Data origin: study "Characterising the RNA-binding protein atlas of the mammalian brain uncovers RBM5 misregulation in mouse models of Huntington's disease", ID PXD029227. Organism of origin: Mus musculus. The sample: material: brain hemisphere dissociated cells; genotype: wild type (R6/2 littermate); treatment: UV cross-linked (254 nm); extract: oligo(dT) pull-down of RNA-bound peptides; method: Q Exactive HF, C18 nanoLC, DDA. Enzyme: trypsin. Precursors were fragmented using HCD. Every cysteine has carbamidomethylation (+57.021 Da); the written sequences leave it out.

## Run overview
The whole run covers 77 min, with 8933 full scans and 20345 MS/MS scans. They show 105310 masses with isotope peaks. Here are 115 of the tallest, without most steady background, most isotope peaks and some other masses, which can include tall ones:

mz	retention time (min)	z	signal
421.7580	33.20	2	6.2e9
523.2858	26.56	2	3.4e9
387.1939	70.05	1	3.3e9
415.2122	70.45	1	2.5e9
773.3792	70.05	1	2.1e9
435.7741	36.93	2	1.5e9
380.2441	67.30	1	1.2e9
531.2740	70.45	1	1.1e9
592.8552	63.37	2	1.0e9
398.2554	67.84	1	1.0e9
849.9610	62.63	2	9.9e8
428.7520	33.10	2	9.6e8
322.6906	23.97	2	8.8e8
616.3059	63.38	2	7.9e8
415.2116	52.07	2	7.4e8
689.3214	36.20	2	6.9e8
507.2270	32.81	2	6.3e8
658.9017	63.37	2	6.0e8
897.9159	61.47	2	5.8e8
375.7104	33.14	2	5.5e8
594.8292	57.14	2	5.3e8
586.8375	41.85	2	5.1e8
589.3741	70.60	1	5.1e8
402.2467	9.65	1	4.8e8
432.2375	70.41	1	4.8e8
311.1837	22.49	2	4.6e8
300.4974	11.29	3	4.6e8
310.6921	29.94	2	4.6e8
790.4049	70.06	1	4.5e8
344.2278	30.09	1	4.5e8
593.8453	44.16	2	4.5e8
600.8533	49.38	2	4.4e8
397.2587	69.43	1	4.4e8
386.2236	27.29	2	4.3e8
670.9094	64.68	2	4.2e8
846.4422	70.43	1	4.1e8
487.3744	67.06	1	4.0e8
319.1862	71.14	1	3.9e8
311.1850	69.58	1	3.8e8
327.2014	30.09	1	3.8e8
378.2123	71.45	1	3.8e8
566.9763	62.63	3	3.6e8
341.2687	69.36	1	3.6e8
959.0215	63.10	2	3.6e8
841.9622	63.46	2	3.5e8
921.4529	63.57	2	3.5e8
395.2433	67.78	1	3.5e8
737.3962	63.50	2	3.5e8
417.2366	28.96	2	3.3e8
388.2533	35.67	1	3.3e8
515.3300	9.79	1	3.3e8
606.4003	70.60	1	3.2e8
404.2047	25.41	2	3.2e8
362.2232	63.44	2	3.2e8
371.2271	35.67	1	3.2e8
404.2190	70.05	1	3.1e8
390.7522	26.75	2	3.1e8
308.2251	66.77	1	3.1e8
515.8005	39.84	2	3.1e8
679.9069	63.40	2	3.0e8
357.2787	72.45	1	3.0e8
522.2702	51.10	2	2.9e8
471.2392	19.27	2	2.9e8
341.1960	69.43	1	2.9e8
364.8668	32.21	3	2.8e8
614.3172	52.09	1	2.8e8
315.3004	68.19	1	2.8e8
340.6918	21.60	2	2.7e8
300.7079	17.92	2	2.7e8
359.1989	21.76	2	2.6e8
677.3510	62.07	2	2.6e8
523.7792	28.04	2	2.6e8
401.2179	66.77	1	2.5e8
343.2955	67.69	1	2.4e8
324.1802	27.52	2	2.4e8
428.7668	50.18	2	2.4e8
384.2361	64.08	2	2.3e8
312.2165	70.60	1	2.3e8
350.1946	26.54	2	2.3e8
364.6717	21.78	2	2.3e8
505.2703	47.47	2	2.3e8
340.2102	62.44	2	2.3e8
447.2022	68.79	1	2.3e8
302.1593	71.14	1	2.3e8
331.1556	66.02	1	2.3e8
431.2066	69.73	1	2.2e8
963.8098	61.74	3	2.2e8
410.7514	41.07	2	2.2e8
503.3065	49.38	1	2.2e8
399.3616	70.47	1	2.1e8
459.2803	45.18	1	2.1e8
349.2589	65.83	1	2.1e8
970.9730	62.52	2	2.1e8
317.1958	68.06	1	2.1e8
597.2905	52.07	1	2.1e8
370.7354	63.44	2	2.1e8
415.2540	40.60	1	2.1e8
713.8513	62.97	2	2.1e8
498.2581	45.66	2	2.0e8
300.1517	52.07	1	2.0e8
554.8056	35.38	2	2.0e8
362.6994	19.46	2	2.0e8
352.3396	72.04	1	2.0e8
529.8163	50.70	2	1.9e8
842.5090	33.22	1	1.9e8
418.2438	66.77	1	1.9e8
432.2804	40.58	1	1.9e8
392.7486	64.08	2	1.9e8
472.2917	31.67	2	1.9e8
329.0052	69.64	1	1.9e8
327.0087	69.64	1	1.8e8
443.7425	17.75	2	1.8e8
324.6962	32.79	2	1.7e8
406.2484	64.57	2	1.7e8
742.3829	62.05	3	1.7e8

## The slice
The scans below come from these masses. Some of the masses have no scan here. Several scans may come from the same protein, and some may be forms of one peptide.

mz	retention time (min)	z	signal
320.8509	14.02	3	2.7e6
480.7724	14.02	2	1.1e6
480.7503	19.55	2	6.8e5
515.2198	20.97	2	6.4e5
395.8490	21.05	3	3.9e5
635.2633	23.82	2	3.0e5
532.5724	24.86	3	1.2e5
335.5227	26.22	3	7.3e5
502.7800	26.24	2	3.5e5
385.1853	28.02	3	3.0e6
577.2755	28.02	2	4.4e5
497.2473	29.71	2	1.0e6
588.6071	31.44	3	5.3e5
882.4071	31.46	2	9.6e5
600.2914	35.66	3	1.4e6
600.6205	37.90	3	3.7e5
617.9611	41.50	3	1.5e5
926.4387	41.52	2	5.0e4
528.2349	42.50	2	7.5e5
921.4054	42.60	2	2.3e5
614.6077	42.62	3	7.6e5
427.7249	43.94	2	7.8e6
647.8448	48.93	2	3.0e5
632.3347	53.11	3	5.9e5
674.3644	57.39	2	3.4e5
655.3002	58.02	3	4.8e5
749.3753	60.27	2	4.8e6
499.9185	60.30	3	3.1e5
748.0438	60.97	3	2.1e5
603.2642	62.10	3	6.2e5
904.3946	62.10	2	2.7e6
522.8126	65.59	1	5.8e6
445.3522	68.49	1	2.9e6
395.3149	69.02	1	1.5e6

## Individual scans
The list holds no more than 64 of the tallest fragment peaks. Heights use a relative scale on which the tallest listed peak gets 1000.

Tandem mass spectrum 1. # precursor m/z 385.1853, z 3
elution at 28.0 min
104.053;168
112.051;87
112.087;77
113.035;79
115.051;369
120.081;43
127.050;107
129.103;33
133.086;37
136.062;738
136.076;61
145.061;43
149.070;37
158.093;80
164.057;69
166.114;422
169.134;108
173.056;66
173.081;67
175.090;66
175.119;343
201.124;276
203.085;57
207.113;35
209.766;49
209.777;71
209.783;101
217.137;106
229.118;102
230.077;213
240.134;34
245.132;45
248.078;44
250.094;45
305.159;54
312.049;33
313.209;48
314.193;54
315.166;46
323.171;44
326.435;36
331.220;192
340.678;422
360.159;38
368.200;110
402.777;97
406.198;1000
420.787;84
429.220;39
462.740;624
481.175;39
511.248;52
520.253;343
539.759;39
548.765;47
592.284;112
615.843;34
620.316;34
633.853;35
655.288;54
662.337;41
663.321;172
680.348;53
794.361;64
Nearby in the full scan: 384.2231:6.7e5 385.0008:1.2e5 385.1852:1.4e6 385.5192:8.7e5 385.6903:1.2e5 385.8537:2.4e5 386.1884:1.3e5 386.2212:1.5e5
Peak annotations:
m/z 175.119: y1+
m/z 331.220: y2+
m/z 166.114: y2++
m/z 305.159: y4++
m/z 680.348: y5+
m/z 340.678: y5++
m/z 406.198: y6++
m/z 462.740: y7++
m/z 520.253: y8++
m/z 548.765: y9++
m/z 115.051: b2+
m/z 230.077: b3+
m/z 158.093: y1-NH3+
m/z 313.209: y2-H2O+
m/z 314.193: y2-NH3+
m/z 429.220: y3-NH3+
m/z 592.284: y4-NH3+
m/z 662.337: y5-H2O+
m/z 663.321: y5-NH3+
m/z 794.361: y6-NH3+
m/z 511.248: y8-H2O++
m/z 539.759: y9-H2O++
m/z 145.061: int. GD-CO
m/z 173.056: int. GD
m/z 175.090: int. MA-CO
m/z 201.124: int. DL-CO
m/z 203.085: int. MA
m/z 217.137: int. LM-CO
m/z 229.118: int. DL
m/z 245.132: int. LM
m/z 360.159: int. DLM
m/z 481.175: int. MAYD
m/z 104.053: immonium M
m/z 112.087: immonium R-NH3
m/z 136.076: immonium Y
Candidate peptides: {"GGDLMAYDRR": "99%"}

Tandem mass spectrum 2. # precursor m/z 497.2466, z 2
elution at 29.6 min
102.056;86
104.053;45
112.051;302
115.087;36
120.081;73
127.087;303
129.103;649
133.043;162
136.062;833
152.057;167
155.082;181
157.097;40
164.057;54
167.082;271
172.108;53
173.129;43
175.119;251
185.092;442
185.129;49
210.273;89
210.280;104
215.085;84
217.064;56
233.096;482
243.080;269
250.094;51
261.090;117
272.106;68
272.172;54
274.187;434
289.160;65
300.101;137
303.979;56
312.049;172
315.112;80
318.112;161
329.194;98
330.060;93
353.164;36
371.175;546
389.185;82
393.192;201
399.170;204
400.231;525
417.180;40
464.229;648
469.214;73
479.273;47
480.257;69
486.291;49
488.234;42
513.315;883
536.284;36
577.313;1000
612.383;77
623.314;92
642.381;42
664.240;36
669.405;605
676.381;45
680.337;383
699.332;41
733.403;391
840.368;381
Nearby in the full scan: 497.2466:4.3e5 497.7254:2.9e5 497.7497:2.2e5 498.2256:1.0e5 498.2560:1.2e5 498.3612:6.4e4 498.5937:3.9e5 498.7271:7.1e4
Peak annotations:
m/z 175.119: y1+
m/z 393.192: y3+
m/z 464.229: y4+
m/z 577.313: y5+
m/z 289.160: y5++
m/z 676.381: y6+
m/z 733.403: y7+
m/z 261.090: b2+
m/z 318.112: b3+
m/z 417.180: b4+
m/z 329.194: y3-CH4SO+
m/z 400.231: y4-CH4SO+
m/z 513.315: y5-CH4SO+
m/z 612.383: y6-CH4SO+
m/z 669.405: y7-CH4SO+
m/z 243.080: b2-H2O+
m/z 300.101: b3-H2O+
m/z 399.170: b4-H2O+
m/z 102.056: a1+
m/z 233.096: a2+
m/z 389.185: a4+
m/z 104.053: immonium M
Candidate peptides: {"EMGVIAAM(ox)R": "99%"}

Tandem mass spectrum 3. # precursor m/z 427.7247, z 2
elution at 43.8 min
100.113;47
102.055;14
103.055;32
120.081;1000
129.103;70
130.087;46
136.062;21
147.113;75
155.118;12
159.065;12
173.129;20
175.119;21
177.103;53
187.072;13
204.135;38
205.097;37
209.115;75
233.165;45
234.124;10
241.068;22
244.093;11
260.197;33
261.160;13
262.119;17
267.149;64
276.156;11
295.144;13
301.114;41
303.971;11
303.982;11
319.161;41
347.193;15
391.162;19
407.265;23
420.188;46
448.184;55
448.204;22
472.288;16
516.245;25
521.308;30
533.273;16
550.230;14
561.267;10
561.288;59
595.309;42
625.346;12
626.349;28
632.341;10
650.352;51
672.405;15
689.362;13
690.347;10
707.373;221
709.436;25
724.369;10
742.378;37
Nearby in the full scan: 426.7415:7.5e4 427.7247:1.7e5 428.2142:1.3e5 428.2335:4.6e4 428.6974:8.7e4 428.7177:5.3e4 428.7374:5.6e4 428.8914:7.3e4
Peak annotations:
m/z 147.113: y1+
m/z 260.197: y2+
m/z 407.265: y3+
m/z 521.308: y4+
m/z 261.160: y4++
m/z 650.352: y5+
m/z 707.373: y6+
m/z 205.097: b2+
m/z 448.184: b4+
m/z 129.103: y1-H2O+
m/z 130.087: y1-NH3+
m/z 632.341: y5-H2O+
m/z 689.362: y6-H2O+
m/z 690.347: y6-NH3+
m/z 177.103: a2+
m/z 420.188: a4+
m/z 187.072: int. GE
m/z 234.124: int. NF-CO
m/z 244.093: int. EN
m/z 262.119: int. NF
m/z 301.114: int. GEN
m/z 391.162: int. ENF
m/z 102.055: immonium E
m/z 120.081: immonium F
Candidate peptides: {"FGENFIK": "99%"}

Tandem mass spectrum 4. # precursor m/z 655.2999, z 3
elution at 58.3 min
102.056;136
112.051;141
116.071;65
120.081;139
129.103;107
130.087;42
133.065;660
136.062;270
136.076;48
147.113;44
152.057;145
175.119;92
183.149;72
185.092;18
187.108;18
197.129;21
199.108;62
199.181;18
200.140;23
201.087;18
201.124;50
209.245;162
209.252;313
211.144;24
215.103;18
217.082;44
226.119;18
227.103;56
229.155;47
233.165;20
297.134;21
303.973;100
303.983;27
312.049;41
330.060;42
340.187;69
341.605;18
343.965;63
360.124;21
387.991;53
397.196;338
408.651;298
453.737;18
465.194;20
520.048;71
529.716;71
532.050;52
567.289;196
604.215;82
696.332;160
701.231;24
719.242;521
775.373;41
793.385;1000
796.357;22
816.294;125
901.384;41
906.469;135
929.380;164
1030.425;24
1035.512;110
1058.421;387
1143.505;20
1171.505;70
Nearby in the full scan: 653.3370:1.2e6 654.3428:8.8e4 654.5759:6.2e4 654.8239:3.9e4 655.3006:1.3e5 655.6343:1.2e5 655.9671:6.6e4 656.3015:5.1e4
Peak annotations:
m/z 175.119: y1+
m/z 567.289: y5+
m/z 696.332: y6+
m/z 793.385: y7+
m/z 397.196: y7++
m/z 906.469: y8+
m/z 453.737: y8++
m/z 1035.512: y9+
m/z 604.215: b5+
m/z 719.242: b6+
m/z 360.124: b6++
m/z 816.294: b7+
m/z 408.651: b7++
m/z 929.380: b8+
m/z 465.194: b8++
m/z 1058.421: b9+
m/z 529.716: b9++
m/z 1171.505: b10+
m/z 775.373: y7-H2O+
m/z 701.231: b6-H2O+
m/z 901.384: a8+
m/z 1030.425: a9+
m/z 1143.505: a10+
m/z 183.149: int. PL-CO
m/z 199.108: int. PE-CO
m/z 211.144: int. PL
m/z 227.103: int. PE
m/z 340.187: int. PLE
m/z 102.056: immonium E
m/z 120.081: immonium F
Candidate peptides: {"RCGDDDPLELPEGTSFR": "99%"}

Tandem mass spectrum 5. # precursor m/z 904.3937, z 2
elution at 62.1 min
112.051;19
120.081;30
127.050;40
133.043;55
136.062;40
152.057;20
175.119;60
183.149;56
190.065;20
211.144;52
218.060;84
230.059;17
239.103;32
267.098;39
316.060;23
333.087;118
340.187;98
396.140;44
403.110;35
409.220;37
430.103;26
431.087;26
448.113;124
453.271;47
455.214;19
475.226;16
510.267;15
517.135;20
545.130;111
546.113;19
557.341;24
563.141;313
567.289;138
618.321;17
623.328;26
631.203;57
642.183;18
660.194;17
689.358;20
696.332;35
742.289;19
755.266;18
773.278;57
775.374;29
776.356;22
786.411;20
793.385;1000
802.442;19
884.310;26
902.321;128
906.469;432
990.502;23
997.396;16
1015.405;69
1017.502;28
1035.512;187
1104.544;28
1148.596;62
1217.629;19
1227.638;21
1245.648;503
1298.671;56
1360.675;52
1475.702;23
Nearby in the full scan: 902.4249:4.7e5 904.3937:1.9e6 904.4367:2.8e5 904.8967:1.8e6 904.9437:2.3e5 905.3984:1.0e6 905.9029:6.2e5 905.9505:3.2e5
Relative to scan 4, the neutral mass is about 156.11 Da lighter. Recurring here: that scan's y1+, y5+, y6+, y7+, y8+ and y9+. Moved by the same mass: that scan's b5+ to 448.113 (b4+ here), b6+ to 563.141 (b5+ here), b7+ to 660.194 (b6+ here), b8+ to 773.278 (b7+ here), b9+ to 902.321 (b8+ here).
Peak annotations:
m/z 175.119: y1+
m/z 409.220: y3+
m/z 510.267: y4+
m/z 567.289: y5+
m/z 696.332: y6+
m/z 793.385: y7+
m/z 906.469: y8+
m/z 1035.512: y9+
m/z 1148.596: y10+
m/z 1245.648: y11+
m/z 623.328: y11++
m/z 1360.675: y12+
m/z 1475.702: y13+
m/z 218.060: b2+
m/z 333.087: b3+
m/z 448.113: b4+
m/z 563.141: b5+
m/z 660.194: b6+
m/z 773.278: b7+
m/z 902.321: b8+
m/z 1015.405: b9+
m/z 775.374: y7-H2O+
m/z 776.356: y7-NH3+
m/z 1017.502: y9-H2O+
m/z 1227.638: y11-H2O+
m/z 430.103: b4-H2O+
m/z 545.130: b5-H2O+
m/z 642.183: b6-H2O+
m/z 755.266: b7-H2O+
m/z 884.310: b8-H2O+
m/z 997.396: b9-H2O+
m/z 133.043: a1+
m/z 190.065: a2+
m/z 183.149: int. PL-CO
m/z 211.144: int. PL
m/z 340.187: int. PLE
m/z 403.110: int. GDDD
m/z 453.271: int. PLEL
m/z 455.214: int. DPLE
m/z 120.081: immonium F
Candidate peptides: {"CGDDDPLELPEGTSFR": "99%"}

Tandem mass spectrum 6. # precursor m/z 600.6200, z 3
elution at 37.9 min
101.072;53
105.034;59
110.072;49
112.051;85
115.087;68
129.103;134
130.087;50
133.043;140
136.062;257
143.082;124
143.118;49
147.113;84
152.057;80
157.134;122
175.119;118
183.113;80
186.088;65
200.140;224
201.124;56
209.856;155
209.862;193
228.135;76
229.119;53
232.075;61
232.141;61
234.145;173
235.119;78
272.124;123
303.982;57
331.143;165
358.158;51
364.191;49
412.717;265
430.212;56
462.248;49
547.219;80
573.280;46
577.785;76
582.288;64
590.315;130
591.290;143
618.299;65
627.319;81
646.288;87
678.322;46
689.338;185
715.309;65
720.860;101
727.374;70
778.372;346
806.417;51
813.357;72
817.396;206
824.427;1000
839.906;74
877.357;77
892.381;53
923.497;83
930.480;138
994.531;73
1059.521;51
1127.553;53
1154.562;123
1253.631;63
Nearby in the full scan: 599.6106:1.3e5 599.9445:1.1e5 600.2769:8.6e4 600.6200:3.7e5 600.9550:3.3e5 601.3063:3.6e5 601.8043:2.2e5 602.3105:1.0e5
Peak annotations:
m/z 147.113: y1+
m/z 234.145: y2+
m/z 590.315: y5+
m/z 727.374: y6+
m/z 364.191: y6++
m/z 824.427: y7+
m/z 412.717: y7++
m/z 923.497: y8+
m/z 462.248: y8++
m/z 994.531: y9+
m/z 1154.562: y10+
m/z 577.785: y10++
m/z 1253.631: y11+
m/z 627.319: y11++
m/z 547.219: b5+
m/z 646.288: b6+
m/z 877.357: b8+
m/z 129.103: y1-H2O+
m/z 130.087: y1-NH3+
m/z 806.417: y7-H2O+
m/z 582.288: b6-CH4SO+
m/z 813.357: b8-CH4SO+
m/z 331.143: int. VCA
m/z 430.212: int. VVCA
m/z 591.290: int. PHNLE
m/z 678.322: int. PHNLES
m/z 101.072: immonium Q
m/z 110.072: immonium H
m/z 133.043: immonium C(cam)
Candidate peptides: {"M(ox)N(deam)GQVVCAVPHNLESK": "95%"}

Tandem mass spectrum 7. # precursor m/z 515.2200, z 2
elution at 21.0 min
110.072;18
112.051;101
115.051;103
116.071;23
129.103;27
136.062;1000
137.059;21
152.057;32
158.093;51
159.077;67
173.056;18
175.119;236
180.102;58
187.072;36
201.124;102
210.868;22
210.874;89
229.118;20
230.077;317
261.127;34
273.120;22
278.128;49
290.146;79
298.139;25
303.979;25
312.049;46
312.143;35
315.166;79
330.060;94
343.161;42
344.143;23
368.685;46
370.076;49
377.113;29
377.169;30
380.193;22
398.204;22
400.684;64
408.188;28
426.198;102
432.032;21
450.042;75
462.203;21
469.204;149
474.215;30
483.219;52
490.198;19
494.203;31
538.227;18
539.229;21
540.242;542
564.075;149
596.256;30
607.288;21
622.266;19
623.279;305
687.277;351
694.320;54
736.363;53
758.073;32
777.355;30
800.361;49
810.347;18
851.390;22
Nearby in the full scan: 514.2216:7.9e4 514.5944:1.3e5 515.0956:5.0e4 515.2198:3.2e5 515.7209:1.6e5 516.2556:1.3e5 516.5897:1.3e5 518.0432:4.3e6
Against scan 1, the neutral mass is about 124.11 Da lighter. The peaks in common include that scan's b2+, b3+ and y1+. Moved by the same mass, divided by the ion's charge: scan 1's y6++ to 344.143 (y5++ here), y7++ to 400.684 (y6++ here).
Peak annotations:
m/z 175.119: y1+
m/z 290.146: y2+
m/z 687.277: y5+
m/z 344.143: y5++
m/z 800.361: y6+
m/z 400.684: y6++
m/z 115.051: b2+
m/z 230.077: b3+
m/z 343.161: b4+
m/z 158.093: y1-NH3+
m/z 273.120: y2-NH3+
m/z 315.166: a4+
Candidate peptides: {"GGDLM(diox)AYDR": "85%"}

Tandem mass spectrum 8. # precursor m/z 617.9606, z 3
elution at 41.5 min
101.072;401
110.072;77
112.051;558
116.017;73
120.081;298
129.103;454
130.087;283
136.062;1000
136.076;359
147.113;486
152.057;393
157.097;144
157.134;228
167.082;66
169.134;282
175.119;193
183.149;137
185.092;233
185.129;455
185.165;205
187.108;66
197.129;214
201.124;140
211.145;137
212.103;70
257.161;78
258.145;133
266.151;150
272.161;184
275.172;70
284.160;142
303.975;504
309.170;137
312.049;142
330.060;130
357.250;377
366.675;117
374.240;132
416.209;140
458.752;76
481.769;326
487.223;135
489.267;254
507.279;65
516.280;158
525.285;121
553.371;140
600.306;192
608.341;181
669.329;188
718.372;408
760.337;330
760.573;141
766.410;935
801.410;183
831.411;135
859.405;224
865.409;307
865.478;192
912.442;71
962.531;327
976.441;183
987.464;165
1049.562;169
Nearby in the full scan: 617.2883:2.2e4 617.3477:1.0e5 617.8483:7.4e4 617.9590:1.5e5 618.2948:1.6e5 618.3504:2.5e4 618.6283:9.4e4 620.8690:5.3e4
Peak annotations:
m/z 147.113: y1+
m/z 275.172: y2+
m/z 374.240: y3+
m/z 489.267: y4+
m/z 309.170: y5++
m/z 718.372: y6+
m/z 865.409: y7+
m/z 211.145: b2+
m/z 600.306: b5+
m/z 760.337: b6+
m/z 859.405: b7+
m/z 987.464: b8+
m/z 129.103: y1-H2O+
m/z 130.087: y1-NH3+
m/z 257.161: y2-H2O+
m/z 258.145: y2-NH3+
m/z 801.410: y7-CH4SO+
m/z 976.441: y8-NH3+
m/z 183.149: a2+
m/z 831.411: a7+
m/z 487.223: int. PLM(ox)E
m/z 101.072: immonium Q
Candidate peptides: {"LPLM(ox)ECVQM(ox)TQDVQK": "99%"}

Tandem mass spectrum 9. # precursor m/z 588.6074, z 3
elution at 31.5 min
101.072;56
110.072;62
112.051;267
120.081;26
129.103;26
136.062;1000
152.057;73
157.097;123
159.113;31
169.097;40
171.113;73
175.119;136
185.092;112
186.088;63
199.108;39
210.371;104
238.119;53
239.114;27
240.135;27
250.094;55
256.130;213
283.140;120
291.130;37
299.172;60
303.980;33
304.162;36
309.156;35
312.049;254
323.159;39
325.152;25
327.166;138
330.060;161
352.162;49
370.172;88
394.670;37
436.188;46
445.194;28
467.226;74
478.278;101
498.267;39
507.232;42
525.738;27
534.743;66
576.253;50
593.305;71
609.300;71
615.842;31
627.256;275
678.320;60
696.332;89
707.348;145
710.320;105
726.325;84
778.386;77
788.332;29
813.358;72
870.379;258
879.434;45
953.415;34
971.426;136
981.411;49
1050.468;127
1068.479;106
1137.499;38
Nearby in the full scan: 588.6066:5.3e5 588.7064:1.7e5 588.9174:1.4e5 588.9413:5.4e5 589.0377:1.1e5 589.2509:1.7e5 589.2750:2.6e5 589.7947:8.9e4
Peak annotations:
m/z 175.119: y1+
m/z 304.162: y2+
m/z 467.226: y3+
m/z 627.256: y4+
m/z 726.325: y5+
m/z 813.358: y6+
m/z 870.379: y7+
m/z 971.426: y8+
m/z 1068.479: y9+
m/z 534.743: y9++
m/z 185.092: b2+
m/z 256.130: b3+
m/z 327.166: b4+
m/z 609.300: b7+
m/z 696.332: b8+
m/z 953.415: y8-H2O+
m/z 1050.468: y9-H2O+
m/z 525.738: y9-H2O++
m/z 1137.499: y10-H2O+
m/z 710.320: y13-H2O++
m/z 238.119: b3-H2O+
m/z 309.156: b4-H2O+
m/z 678.320: b8-H2O+
m/z 157.097: a2+
m/z 299.172: a4+
m/z 169.097: int. PA
m/z 171.113: int. PT-CO
m/z 186.088: int. GQ
m/z 199.108: int. PT
m/z 240.135: int. PAA
m/z 283.140: int. PGQ
m/z 370.172: int. PGQS
m/z 101.072: immonium Q
Candidate peptides: {"SPAAPGQSPTGSVCYER": "99%"}

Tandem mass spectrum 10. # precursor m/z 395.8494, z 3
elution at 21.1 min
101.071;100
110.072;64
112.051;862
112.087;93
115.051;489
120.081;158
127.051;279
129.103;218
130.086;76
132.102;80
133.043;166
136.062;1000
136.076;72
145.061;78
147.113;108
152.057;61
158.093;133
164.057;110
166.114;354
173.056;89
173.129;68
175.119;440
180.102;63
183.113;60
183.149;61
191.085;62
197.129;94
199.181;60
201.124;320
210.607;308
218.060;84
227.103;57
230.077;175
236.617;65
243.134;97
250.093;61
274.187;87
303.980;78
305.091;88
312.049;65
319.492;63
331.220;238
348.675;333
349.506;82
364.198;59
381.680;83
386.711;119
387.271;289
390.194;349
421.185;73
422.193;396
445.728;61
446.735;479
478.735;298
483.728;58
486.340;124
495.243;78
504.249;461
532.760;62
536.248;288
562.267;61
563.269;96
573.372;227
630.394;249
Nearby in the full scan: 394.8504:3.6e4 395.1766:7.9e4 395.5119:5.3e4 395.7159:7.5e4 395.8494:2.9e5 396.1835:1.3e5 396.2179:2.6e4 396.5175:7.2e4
Compared with scan 1, the neutral mass is about 31.99 Da heavier. The peaks in common include that scan's b2+, b3+, y1+, y2+ and y2++. Moved by the same mass, divided by the ion's charge: that scan's y6++ to 422.193, y7++ to 478.735, y8++ to 536.248.
Peak annotations:
m/z 175.119: y1+
m/z 331.220: y2+
m/z 166.114: y2++
m/z 422.193: y6++
m/z 478.735: y7++
m/z 319.492: y7+++
m/z 536.248: y8++
m/z 115.051: b2+
m/z 230.077: b3+
m/z 158.093: y1-NH3+
m/z 112.087: immonium R-NH3
m/z 136.076: immonium Y
Candidate peptides: {"GGDLM(diox)AYDRR": "90%"}

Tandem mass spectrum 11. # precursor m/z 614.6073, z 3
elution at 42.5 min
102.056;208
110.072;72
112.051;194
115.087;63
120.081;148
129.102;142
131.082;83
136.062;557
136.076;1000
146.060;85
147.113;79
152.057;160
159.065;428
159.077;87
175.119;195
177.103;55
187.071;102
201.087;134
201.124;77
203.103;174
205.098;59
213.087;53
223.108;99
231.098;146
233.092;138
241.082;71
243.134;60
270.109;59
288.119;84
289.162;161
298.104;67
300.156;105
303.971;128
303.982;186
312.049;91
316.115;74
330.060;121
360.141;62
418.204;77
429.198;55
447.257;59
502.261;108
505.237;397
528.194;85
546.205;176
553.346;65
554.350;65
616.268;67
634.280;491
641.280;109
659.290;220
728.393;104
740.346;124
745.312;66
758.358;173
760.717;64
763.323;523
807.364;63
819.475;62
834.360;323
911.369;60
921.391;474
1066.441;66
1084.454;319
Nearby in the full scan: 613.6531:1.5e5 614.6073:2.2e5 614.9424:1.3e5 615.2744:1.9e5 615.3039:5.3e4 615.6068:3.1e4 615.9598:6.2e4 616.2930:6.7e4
Peak annotations:
m/z 175.119: y1+
m/z 289.162: y2+
m/z 418.204: y3+
m/z 505.237: y4+
m/z 634.280: y5+
m/z 763.323: y6+
m/z 834.360: y7+
m/z 921.391: y8+
m/z 1084.454: y9+
m/z 231.098: b2+
m/z 360.141: b3+
m/z 546.205: b5+
m/z 659.290: b6+
m/z 758.358: b7+
m/z 616.268: y5-H2O+
m/z 745.312: y6-H2O+
m/z 1066.441: y9-H2O+
m/z 213.087: b2-H2O+
m/z 528.194: b5-H2O+
m/z 641.280: b6-H2O+
m/z 740.346: b7-H2O+
m/z 203.103: a2+
m/z 131.082: int. SA-CO
m/z 159.077: int. SA
m/z 187.071: int. EG
m/z 201.087: int. AE
m/z 243.134: int. EI
m/z 270.109: int. SAE-H2O
m/z 288.119: int. SAE
m/z 298.104: int. EEG-H2O
m/z 300.156: int. GEI
m/z 316.115: int. EEG
m/z 429.198: int. EGEI
m/z 102.056: immonium E
m/z 136.076: immonium Y
Candidate peptides: {"TEEGEIVYSAEESENR": "99%"}

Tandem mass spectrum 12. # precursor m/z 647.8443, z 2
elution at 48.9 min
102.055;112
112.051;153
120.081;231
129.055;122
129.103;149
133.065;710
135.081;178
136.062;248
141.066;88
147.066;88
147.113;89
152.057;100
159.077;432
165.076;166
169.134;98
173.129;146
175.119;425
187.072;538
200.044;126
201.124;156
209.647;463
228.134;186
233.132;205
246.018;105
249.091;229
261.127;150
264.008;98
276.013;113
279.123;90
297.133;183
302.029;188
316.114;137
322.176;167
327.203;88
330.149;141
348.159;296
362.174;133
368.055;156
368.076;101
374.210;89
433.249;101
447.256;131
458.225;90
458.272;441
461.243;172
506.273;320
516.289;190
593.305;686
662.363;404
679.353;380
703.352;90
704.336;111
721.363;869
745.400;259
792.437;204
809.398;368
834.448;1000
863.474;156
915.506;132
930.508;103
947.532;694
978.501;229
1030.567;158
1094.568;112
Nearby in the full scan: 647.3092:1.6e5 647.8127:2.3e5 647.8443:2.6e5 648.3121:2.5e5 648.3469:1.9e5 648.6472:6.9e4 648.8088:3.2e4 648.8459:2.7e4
Peak annotations:
m/z 175.119: y1+
m/z 506.273: y4+
m/z 593.305: y5+
m/z 721.363: y6+
m/z 834.448: y7+
m/z 947.532: y8+
m/z 1094.568: y9+
m/z 201.124: b2+
m/z 348.159: b3+
m/z 461.243: b4+
m/z 703.352: y6-H2O+
m/z 704.336: y6-NH3+
m/z 930.508: y8-NH3+
m/z 1030.567: y9-CH4SO+
m/z 330.149: b3-H2O+
m/z 173.129: a2+
m/z 433.249: a4+
m/z 362.174: int. TM(ox)I
m/z 374.210: int. M(ox)IL
m/z 120.081: immonium F
Candidate peptides: {"VTM(ox)ILQSPSFR": "99%"}

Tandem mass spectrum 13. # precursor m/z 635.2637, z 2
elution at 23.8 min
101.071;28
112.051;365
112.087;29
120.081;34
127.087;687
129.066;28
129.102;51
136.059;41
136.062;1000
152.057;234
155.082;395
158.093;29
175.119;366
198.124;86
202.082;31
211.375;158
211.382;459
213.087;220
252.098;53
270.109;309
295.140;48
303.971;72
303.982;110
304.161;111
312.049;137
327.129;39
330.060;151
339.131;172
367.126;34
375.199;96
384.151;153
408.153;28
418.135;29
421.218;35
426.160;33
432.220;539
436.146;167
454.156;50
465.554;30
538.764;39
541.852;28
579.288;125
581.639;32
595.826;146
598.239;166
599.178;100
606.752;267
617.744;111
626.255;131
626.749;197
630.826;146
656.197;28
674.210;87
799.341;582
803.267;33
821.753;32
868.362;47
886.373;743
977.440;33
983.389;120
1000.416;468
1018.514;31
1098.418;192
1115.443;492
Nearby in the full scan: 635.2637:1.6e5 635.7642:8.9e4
Peak annotations:
m/z 175.119: y1+
m/z 304.161: y2+
m/z 375.199: y3+
m/z 432.220: y4+
m/z 579.288: y5+
m/z 799.341: y7+
m/z 886.373: y8+
m/z 1000.416: y9+
m/z 1115.443: y10+
m/z 606.752: y11++
m/z 155.082: b2+
m/z 270.109: b3+
m/z 384.151: b4+
m/z 158.093: y1-NH3+
m/z 868.362: y8-H2O+
m/z 983.389: y9-NH3+
m/z 1098.418: y10-NH3+
m/z 598.239: y11-NH3++
m/z 252.098: b3-H2O+
m/z 367.126: b4-NH3+
m/z 454.156: b5-NH3+
m/z 674.210: b7-NH3+
m/z 127.087: a2+
m/z 626.255: precursor-H2O++
m/z 626.749: precursor-NH3++
m/z 101.071: int. GA-CO
m/z 129.066: int. GA
m/z 202.082: int. NS
m/z 213.087: int. PD
m/z 327.129: int. PDN
m/z 112.087: immonium R-NH3
m/z 120.081: immonium F
Candidate peptides: {"GPDNSM(diox)GFGAER": "85%"}

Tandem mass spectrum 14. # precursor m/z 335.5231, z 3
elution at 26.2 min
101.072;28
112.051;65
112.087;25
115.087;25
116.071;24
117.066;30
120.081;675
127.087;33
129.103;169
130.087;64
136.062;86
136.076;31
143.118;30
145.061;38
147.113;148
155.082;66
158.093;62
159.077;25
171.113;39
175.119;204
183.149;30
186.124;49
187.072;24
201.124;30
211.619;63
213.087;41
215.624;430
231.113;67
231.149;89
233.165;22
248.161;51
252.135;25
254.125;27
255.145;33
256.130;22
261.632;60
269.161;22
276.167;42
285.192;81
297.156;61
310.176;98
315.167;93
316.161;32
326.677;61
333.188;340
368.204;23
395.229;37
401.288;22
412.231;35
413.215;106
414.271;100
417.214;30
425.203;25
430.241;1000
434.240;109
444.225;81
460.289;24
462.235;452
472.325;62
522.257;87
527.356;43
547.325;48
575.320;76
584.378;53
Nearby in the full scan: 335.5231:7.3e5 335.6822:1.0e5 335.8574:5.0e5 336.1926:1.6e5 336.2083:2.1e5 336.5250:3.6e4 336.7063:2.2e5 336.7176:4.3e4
Peak annotations:
m/z 175.119: y1+
m/z 276.167: y2+
m/z 333.188: y3+
m/z 430.241: y4+
m/z 215.624: y4++
m/z 186.124: b2+
m/z 315.167: b3+
m/z 462.235: b4+
m/z 575.320: b5+
m/z 158.093: y1-NH3+
m/z 316.161: y3-NH3+
m/z 412.231: y4-H2O+
m/z 413.215: y4-NH3+
m/z 297.156: b3-H2O+
m/z 444.225: b4-H2O+
m/z 434.240: a4+
m/z 547.325: a5+
m/z 127.087: int. PG-CO
m/z 155.082: int. PG
m/z 159.077: int. GT
m/z 187.072: int. GE
m/z 256.130: int. PGT
m/z 112.087: immonium R-NH3
m/z 120.081: immonium F
Candidate peptides: {"KGEFLPGTR": "99%"}

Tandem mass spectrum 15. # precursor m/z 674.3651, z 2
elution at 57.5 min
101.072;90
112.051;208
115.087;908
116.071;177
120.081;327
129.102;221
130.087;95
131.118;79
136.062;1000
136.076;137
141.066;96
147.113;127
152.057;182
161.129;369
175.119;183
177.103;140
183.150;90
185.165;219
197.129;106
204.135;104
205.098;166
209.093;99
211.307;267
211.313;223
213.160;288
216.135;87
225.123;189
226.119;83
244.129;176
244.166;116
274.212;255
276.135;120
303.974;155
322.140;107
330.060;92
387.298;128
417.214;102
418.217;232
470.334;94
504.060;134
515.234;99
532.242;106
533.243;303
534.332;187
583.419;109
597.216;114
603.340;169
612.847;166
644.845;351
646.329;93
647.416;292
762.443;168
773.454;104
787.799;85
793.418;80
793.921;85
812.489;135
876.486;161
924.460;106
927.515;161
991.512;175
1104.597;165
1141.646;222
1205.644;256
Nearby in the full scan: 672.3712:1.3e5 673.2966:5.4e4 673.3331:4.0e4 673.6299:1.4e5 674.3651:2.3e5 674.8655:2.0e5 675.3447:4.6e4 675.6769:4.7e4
Peak annotations: -
Candidate peptides: none found

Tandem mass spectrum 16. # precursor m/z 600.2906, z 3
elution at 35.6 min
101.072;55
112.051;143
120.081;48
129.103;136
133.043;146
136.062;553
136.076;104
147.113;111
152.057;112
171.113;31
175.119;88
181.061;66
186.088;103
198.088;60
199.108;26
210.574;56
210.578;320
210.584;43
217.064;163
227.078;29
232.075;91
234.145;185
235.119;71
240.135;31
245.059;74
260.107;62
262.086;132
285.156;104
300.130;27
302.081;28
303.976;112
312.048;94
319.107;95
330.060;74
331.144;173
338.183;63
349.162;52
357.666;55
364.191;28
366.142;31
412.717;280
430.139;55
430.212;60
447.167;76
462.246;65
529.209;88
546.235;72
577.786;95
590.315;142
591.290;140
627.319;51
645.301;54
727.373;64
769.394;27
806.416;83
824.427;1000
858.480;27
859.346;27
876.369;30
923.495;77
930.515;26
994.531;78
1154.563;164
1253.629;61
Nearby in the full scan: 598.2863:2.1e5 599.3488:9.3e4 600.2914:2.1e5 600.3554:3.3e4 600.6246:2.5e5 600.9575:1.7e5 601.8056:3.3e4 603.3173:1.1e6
Compared with scan 6, this peptide measures about 0.99 Da lighter. Shared peaks include that scan's y7++, y8+, y8++, y9+, y10+, y10++, y11+ and y11++. Moved by the same mass: scan 6's b5+ to 546.235, b6+ to 645.301, b8+ to 876.369.
Peak annotations:
m/z 147.113: y1+
m/z 234.145: y2+
m/z 590.315: y5+
m/z 727.373: y6+
m/z 364.191: y6++
m/z 824.427: y7+
m/z 412.717: y7++
m/z 923.495: y8+
m/z 462.246: y8++
m/z 994.531: y9+
m/z 1154.563: y10+
m/z 577.786: y10++
m/z 1253.629: y11+
m/z 627.319: y11++
m/z 769.394: y14++
m/z 262.086: b2+
m/z 319.107: b3+
m/z 447.167: b4+
m/z 546.235: b5+
m/z 645.301: b6+
m/z 876.369: b8+
m/z 129.103: y1-H2O+
m/z 806.416: y7-H2O+
m/z 198.088: b2-CH4SO+
m/z 245.059: b2-NH3+
m/z 302.081: b3-NH3+
m/z 430.139: b4-NH3+
m/z 529.209: b5-NH3+
m/z 859.346: b8-NH3+
m/z 171.113: int. AV
m/z 186.088: int. GQ
m/z 232.075: int. CA
m/z 235.119: int. PH
m/z 260.107: int. VC
m/z 285.156: int. GQV
m/z 300.130: int. NGQ
m/z 331.144: int. VCA
m/z 349.162: int. PHN
m/z 430.212: int. VVCA
m/z 591.290: int. PHNLE
m/z 101.072: immonium Q
m/z 133.043: immonium C(cam)
Candidate peptides: {"M(ox)NGQVVCAVPHNLESK": "99%"}

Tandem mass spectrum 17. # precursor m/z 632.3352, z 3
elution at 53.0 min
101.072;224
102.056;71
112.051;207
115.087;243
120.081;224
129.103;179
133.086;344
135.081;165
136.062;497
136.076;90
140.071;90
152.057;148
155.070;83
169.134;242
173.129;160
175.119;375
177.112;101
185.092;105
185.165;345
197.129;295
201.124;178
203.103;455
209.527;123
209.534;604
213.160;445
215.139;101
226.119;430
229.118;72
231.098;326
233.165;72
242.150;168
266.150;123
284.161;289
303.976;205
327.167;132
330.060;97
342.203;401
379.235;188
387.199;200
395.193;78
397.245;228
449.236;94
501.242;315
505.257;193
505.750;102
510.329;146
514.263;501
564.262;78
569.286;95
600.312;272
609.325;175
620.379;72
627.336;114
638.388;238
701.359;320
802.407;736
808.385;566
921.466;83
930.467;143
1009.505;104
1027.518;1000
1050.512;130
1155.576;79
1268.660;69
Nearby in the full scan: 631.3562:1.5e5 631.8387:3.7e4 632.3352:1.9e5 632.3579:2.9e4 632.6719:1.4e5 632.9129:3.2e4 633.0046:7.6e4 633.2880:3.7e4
Peak annotations:
m/z 175.119: y1+
m/z 387.199: y3+
m/z 501.242: y4+
m/z 600.312: y5+
m/z 701.359: y6+
m/z 802.407: y7+
m/z 930.467: y8+
m/z 1027.518: y9+
m/z 514.263: y9++
m/z 1155.576: y10+
m/z 1268.660: y11+
m/z 231.098: b2+
m/z 627.336: b6+
m/z 1009.505: y9-H2O+
m/z 505.257: y9-H2O++
m/z 505.750: y9-NH3++
m/z 569.286: y10-H2O++
m/z 609.325: b6-H2O+
m/z 203.103: a2+
m/z 266.150: int. PVS-H2O
m/z 284.161: int. PVS
m/z 327.167: int. PQT
m/z 397.245: int. PVSI
m/z 510.329: int. PVSIL
m/z 638.388: int. PVSILQ
m/z 101.072: immonium Q
m/z 102.056: immonium E
Candidate peptides: {"TEPVSILQPQTTVNPDR": "99%"}

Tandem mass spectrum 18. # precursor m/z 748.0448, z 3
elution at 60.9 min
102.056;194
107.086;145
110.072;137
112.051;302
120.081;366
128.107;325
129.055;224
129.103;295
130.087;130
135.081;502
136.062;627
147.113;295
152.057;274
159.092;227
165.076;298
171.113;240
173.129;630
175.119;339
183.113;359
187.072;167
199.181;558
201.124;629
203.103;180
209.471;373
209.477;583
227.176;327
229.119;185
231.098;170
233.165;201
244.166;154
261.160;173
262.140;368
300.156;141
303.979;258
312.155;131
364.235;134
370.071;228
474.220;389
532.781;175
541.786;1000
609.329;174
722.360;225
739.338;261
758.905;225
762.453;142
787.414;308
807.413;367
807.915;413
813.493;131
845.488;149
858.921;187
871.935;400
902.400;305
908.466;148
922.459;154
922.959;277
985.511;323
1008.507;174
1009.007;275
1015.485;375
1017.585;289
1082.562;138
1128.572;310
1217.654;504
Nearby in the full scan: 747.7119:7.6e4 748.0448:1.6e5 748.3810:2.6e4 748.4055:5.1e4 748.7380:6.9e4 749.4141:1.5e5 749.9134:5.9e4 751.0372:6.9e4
Peak annotations: -
Candidate peptides: unknown

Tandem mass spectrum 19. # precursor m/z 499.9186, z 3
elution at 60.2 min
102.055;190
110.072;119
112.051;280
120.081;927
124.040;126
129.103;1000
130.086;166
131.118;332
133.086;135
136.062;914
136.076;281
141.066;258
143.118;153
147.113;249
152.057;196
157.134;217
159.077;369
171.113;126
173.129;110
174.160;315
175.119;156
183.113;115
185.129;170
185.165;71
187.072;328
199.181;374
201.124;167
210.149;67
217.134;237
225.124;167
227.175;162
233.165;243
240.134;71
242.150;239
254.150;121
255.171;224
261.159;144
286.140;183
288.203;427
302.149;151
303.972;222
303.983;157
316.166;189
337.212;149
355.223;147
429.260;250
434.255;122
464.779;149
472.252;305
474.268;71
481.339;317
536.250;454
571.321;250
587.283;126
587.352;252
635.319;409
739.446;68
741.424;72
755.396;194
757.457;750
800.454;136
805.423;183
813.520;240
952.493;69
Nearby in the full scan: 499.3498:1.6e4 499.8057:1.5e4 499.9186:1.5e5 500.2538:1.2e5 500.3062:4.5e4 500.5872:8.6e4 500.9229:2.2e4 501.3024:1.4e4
Peak annotations:
m/z 147.113: y1+
m/z 261.159: y2+
m/z 536.250: y5+
m/z 635.319: y6+
m/z 805.423: y8+
m/z 952.493: y9+
m/z 187.072: b2+
m/z 286.140: b3+
m/z 129.103: y1-H2O+
m/z 130.086: y1-NH3+
m/z 472.252: y5-CH4SO+
m/z 571.321: y6-CH4SO+
m/z 741.424: y8-CH4SO+
m/z 159.077: a2+
m/z 302.149: int. PFG
m/z 102.055: immonium E
m/z 120.081: immonium F
m/z 136.076: immonium Y
Candidate peptides: {"GEVYPFGIVGM(ox)ANK": "99%"}

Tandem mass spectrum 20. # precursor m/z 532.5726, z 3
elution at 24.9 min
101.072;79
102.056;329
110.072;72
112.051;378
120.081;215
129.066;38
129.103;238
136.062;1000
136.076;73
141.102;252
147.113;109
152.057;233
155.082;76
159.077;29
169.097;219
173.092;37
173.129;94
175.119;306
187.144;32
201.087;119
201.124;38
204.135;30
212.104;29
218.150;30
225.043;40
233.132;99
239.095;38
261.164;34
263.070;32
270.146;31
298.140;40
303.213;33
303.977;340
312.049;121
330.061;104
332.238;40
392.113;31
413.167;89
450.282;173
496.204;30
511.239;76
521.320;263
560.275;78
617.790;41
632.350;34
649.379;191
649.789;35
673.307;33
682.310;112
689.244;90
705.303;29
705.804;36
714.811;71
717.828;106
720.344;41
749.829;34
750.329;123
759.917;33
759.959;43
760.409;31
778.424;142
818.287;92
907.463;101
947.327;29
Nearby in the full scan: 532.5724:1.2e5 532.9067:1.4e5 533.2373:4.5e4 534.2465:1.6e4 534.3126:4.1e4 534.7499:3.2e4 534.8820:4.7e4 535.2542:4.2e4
Peak annotations:
m/z 175.119: y1+
m/z 303.213: y2+
m/z 450.282: y3+
m/z 521.320: y4+
m/z 261.164: y4++
m/z 649.379: y5+
m/z 778.424: y6+
m/z 907.463: y7+
m/z 649.789: y10++
m/z 749.829: y12++
m/z 169.097: b2+
m/z 298.140: b3+
m/z 413.167: b4+
m/z 689.244: b6+
m/z 818.287: b7+
m/z 947.327: b8+
m/z 632.350: y5-NH3+
m/z 760.409: y6-H2O+
m/z 617.790: y10-CH4SO++
m/z 705.303: y11-H2O++
m/z 717.828: y12-CH4SO++
m/z 496.204: b5-CH4SO+
m/z 141.102: a2+
m/z 270.146: a3+
m/z 511.239: precursor-CH4SO+++
m/z 392.113: int. EDM(ox)
m/z 101.072: immonium Q
m/z 102.056: immonium E
m/z 120.081: immonium F
m/z 705.804: y11-H2O++ isotope
Candidate peptides: {"PAEDM(ox)EEEQAFKR": "99%"}

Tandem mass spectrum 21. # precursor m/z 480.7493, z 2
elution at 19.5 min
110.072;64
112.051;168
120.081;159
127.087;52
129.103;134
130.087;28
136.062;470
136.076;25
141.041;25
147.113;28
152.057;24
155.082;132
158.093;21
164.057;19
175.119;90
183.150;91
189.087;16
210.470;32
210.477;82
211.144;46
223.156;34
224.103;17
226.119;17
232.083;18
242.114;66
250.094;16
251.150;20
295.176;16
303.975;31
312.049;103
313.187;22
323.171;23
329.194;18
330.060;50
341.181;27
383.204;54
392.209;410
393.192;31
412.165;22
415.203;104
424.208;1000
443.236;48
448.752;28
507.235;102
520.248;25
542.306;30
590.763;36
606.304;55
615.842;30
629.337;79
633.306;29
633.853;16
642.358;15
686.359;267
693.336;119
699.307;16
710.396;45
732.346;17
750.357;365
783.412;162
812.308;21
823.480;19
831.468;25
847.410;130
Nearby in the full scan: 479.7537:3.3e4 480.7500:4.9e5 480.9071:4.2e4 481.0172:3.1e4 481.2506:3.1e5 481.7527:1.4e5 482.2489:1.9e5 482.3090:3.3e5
Peak annotations:
m/z 175.119: y1+
m/z 393.192: y3+
m/z 507.235: y4+
m/z 606.304: y5+
m/z 693.336: y6+
m/z 750.357: y7+
m/z 847.410: y8+
m/z 424.208: y8++
m/z 211.144: b2+
m/z 158.093: y1-NH3+
m/z 329.194: y3-CH4SO+
m/z 443.236: y4-CH4SO+
m/z 542.306: y5-CH4SO+
m/z 629.337: y6-CH4SO+
m/z 686.359: y7-CH4SO+
m/z 732.346: y7-H2O+
m/z 783.412: y8-CH4SO+
m/z 392.209: y8-CH4SO++
m/z 415.203: y8-H2O++
m/z 183.150: a2+
m/z 448.752: precursor-CH4SO++
m/z 224.103: int. PGS-H2O
m/z 242.114: int. PGS
m/z 341.181: int. PGSV
Candidate peptides: {"IPGSVNAM(ox)R": "99%"}

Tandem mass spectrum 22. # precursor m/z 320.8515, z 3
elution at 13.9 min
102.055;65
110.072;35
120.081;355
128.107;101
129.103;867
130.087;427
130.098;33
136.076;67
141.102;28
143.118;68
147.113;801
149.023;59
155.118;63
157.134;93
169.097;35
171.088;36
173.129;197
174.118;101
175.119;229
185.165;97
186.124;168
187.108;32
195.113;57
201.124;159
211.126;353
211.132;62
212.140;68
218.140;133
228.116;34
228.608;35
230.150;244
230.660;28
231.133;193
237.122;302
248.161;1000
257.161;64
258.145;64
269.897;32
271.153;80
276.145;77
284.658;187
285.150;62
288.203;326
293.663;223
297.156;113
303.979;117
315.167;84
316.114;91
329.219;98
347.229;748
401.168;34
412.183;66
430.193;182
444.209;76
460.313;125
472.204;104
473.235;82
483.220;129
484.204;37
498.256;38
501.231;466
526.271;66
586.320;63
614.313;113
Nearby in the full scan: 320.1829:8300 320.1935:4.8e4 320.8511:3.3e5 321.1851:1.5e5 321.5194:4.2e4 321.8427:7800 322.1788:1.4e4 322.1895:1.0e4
Peak annotations:
m/z 147.113: y1+
m/z 248.161: y2+
m/z 347.229: y3+
m/z 174.118: y3++
m/z 460.313: y4+
m/z 230.660: y4++
m/z 186.124: b2+
m/z 315.167: b3+
m/z 430.193: b4+
m/z 501.231: b5+
m/z 614.313: b6+
m/z 129.103: y1-H2O+
m/z 130.087: y1-NH3+
m/z 230.150: y2-H2O+
m/z 231.133: y2-NH3+
m/z 329.219: y3-H2O+
m/z 169.097: b2-NH3+
m/z 297.156: b3-H2O+
m/z 412.183: b4-H2O+
m/z 483.220: b5-H2O+
m/z 484.204: b5-NH3+
m/z 473.235: a5+
m/z 586.320: a6+
m/z 173.129: int. VT-CO
m/z 201.124: int. VT
m/z 258.145: int. KE
m/z 316.114: int. EDA
m/z 444.209: int. KEDA
m/z 102.055: immonium E
Candidate peptides: {"GKEDALVTK": "99%"}

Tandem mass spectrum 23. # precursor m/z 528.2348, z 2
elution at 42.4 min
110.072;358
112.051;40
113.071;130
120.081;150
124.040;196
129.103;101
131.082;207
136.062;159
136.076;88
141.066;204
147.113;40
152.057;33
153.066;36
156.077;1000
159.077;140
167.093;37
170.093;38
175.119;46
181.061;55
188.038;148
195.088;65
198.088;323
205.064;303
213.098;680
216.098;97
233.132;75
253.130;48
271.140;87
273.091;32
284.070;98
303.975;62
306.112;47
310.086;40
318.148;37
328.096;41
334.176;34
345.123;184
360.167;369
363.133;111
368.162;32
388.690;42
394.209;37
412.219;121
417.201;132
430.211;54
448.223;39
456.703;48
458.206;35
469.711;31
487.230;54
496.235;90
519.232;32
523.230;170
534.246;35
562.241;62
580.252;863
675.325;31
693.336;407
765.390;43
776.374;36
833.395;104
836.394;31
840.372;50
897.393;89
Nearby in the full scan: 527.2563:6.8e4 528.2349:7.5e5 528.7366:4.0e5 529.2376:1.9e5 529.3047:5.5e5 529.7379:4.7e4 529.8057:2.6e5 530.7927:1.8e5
Peak annotations:
m/z 156.077: y1+
m/z 213.098: y2+
m/z 360.167: y3+
m/z 523.230: y4+
m/z 580.252: y5+
m/z 693.336: y6+
m/z 840.372: y7+
m/z 897.393: y8+
m/z 159.077: b2+
m/z 216.098: b3+
m/z 363.133: b4+
m/z 195.088: y2-H2O+
m/z 776.374: y7-CH4SO+
m/z 833.395: y8-CH4SO+
m/z 141.066: b2-H2O+
m/z 198.088: b3-H2O+
m/z 345.123: b4-H2O+
m/z 412.219: b5-CH4SO+
m/z 458.206: b5-H2O+
m/z 836.394: b9-CH4SO+
m/z 131.082: a2+
m/z 496.235: precursor-CH4SO++
m/z 519.232: precursor-H2O++
m/z 205.064: int. GM(ox)
m/z 306.112: int. TGM(ox)
m/z 318.148: int. GM(ox)I
m/z 334.176: int. IGY
m/z 368.162: int. GYF
m/z 110.072: immonium H
m/z 120.081: immonium F
m/z 136.076: immonium Y
Candidate peptides: {"GTGM(ox)IGYFGH": "99%"}

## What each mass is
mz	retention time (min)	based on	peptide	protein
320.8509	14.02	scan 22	GKEDALVTK	Fbl
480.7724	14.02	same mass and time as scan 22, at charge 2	GKEDALVTK	Fbl
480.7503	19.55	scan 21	IPGSVNAM(ox)R	Clasp1
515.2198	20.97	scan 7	GGDLM(diox)AYDR	Hnrnpk
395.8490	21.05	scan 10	GGDLM(diox)AYDRR	Hnrnpk
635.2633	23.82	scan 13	GPDNSM(diox)GFGAER	Csde1
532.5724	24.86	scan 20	PAEDM(ox)EEEQAFKR	Hnrnpk
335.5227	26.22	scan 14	KGEFLPGTR	Nova2
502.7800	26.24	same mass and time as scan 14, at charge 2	KGEFLPGTR	Nova2
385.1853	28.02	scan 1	GGDLMAYDRR	Hnrnpk
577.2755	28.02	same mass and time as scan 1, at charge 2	GGDLMAYDRR	Hnrnpk
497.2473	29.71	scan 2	EMGVIAAM(ox)R	Csde1
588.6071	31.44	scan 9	SPAAPGQSPTGSVCYER	Csde1
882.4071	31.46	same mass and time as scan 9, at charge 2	SPAAPGQSPTGSVCYER	Csde1
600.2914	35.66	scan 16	M(ox)NGQVVCAVPHNLESK	Csde1
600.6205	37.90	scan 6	M(ox)N(deam)GQVVCAVPHNLESK	Csde1
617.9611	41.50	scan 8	LPLM(ox)ECVQM(ox)TQDVQK	Pfkp
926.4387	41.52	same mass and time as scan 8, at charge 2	LPLM(ox)ECVQM(ox)TQDVQK	Pfkp
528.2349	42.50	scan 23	GTGM(ox)IGYFGH	Purg
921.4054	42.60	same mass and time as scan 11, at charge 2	TEEGEIVYSAEESENR	Hnrnpll
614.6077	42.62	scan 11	TEEGEIVYSAEESENR	Hnrnpll
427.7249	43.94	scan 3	FGENFIK	Purg
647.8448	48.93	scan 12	VTM(ox)ILQSPSFR	Add2
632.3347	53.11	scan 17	TEPVSILQPQTTVNPDR	Nova1
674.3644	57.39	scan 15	unassigned	-
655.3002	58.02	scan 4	RCGDDDPLELPEGTSFR	Purg
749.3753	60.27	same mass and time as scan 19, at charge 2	GEVYPFGIVGM(ox)ANK	Csde1
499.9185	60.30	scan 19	GEVYPFGIVGM(ox)ANK	Csde1
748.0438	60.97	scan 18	unassigned	-
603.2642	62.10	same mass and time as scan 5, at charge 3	CGDDDPLELPEGTSFR	Purg
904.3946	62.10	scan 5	CGDDDPLELPEGTSFR	Purg
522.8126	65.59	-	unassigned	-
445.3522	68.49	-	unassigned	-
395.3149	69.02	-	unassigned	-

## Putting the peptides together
- Scans 1, 7, 10 and 20: 3 peptides of Heterogeneous nuclear ribonucleoprotein K (Hnrnpk, P61979). These scans cover residues 23-35 and 317-326 of its 463 residues.
- Scans 2, 6, 9, 13, 16 and 19: 5 peptides of Cold shock domain-containing protein E1 (Csde1, Q91W50). These scans cover residues 100-132, 349-357, 629-642 and 778-789 of its 798 residues.
- Scans 3, 4, 5 and 23: 4 peptides of Purine-rich element-binding protein gamma (Purg, Q8R4E6). These scans cover residues 208-217, 255-271 and 313-319 of its 350 residues.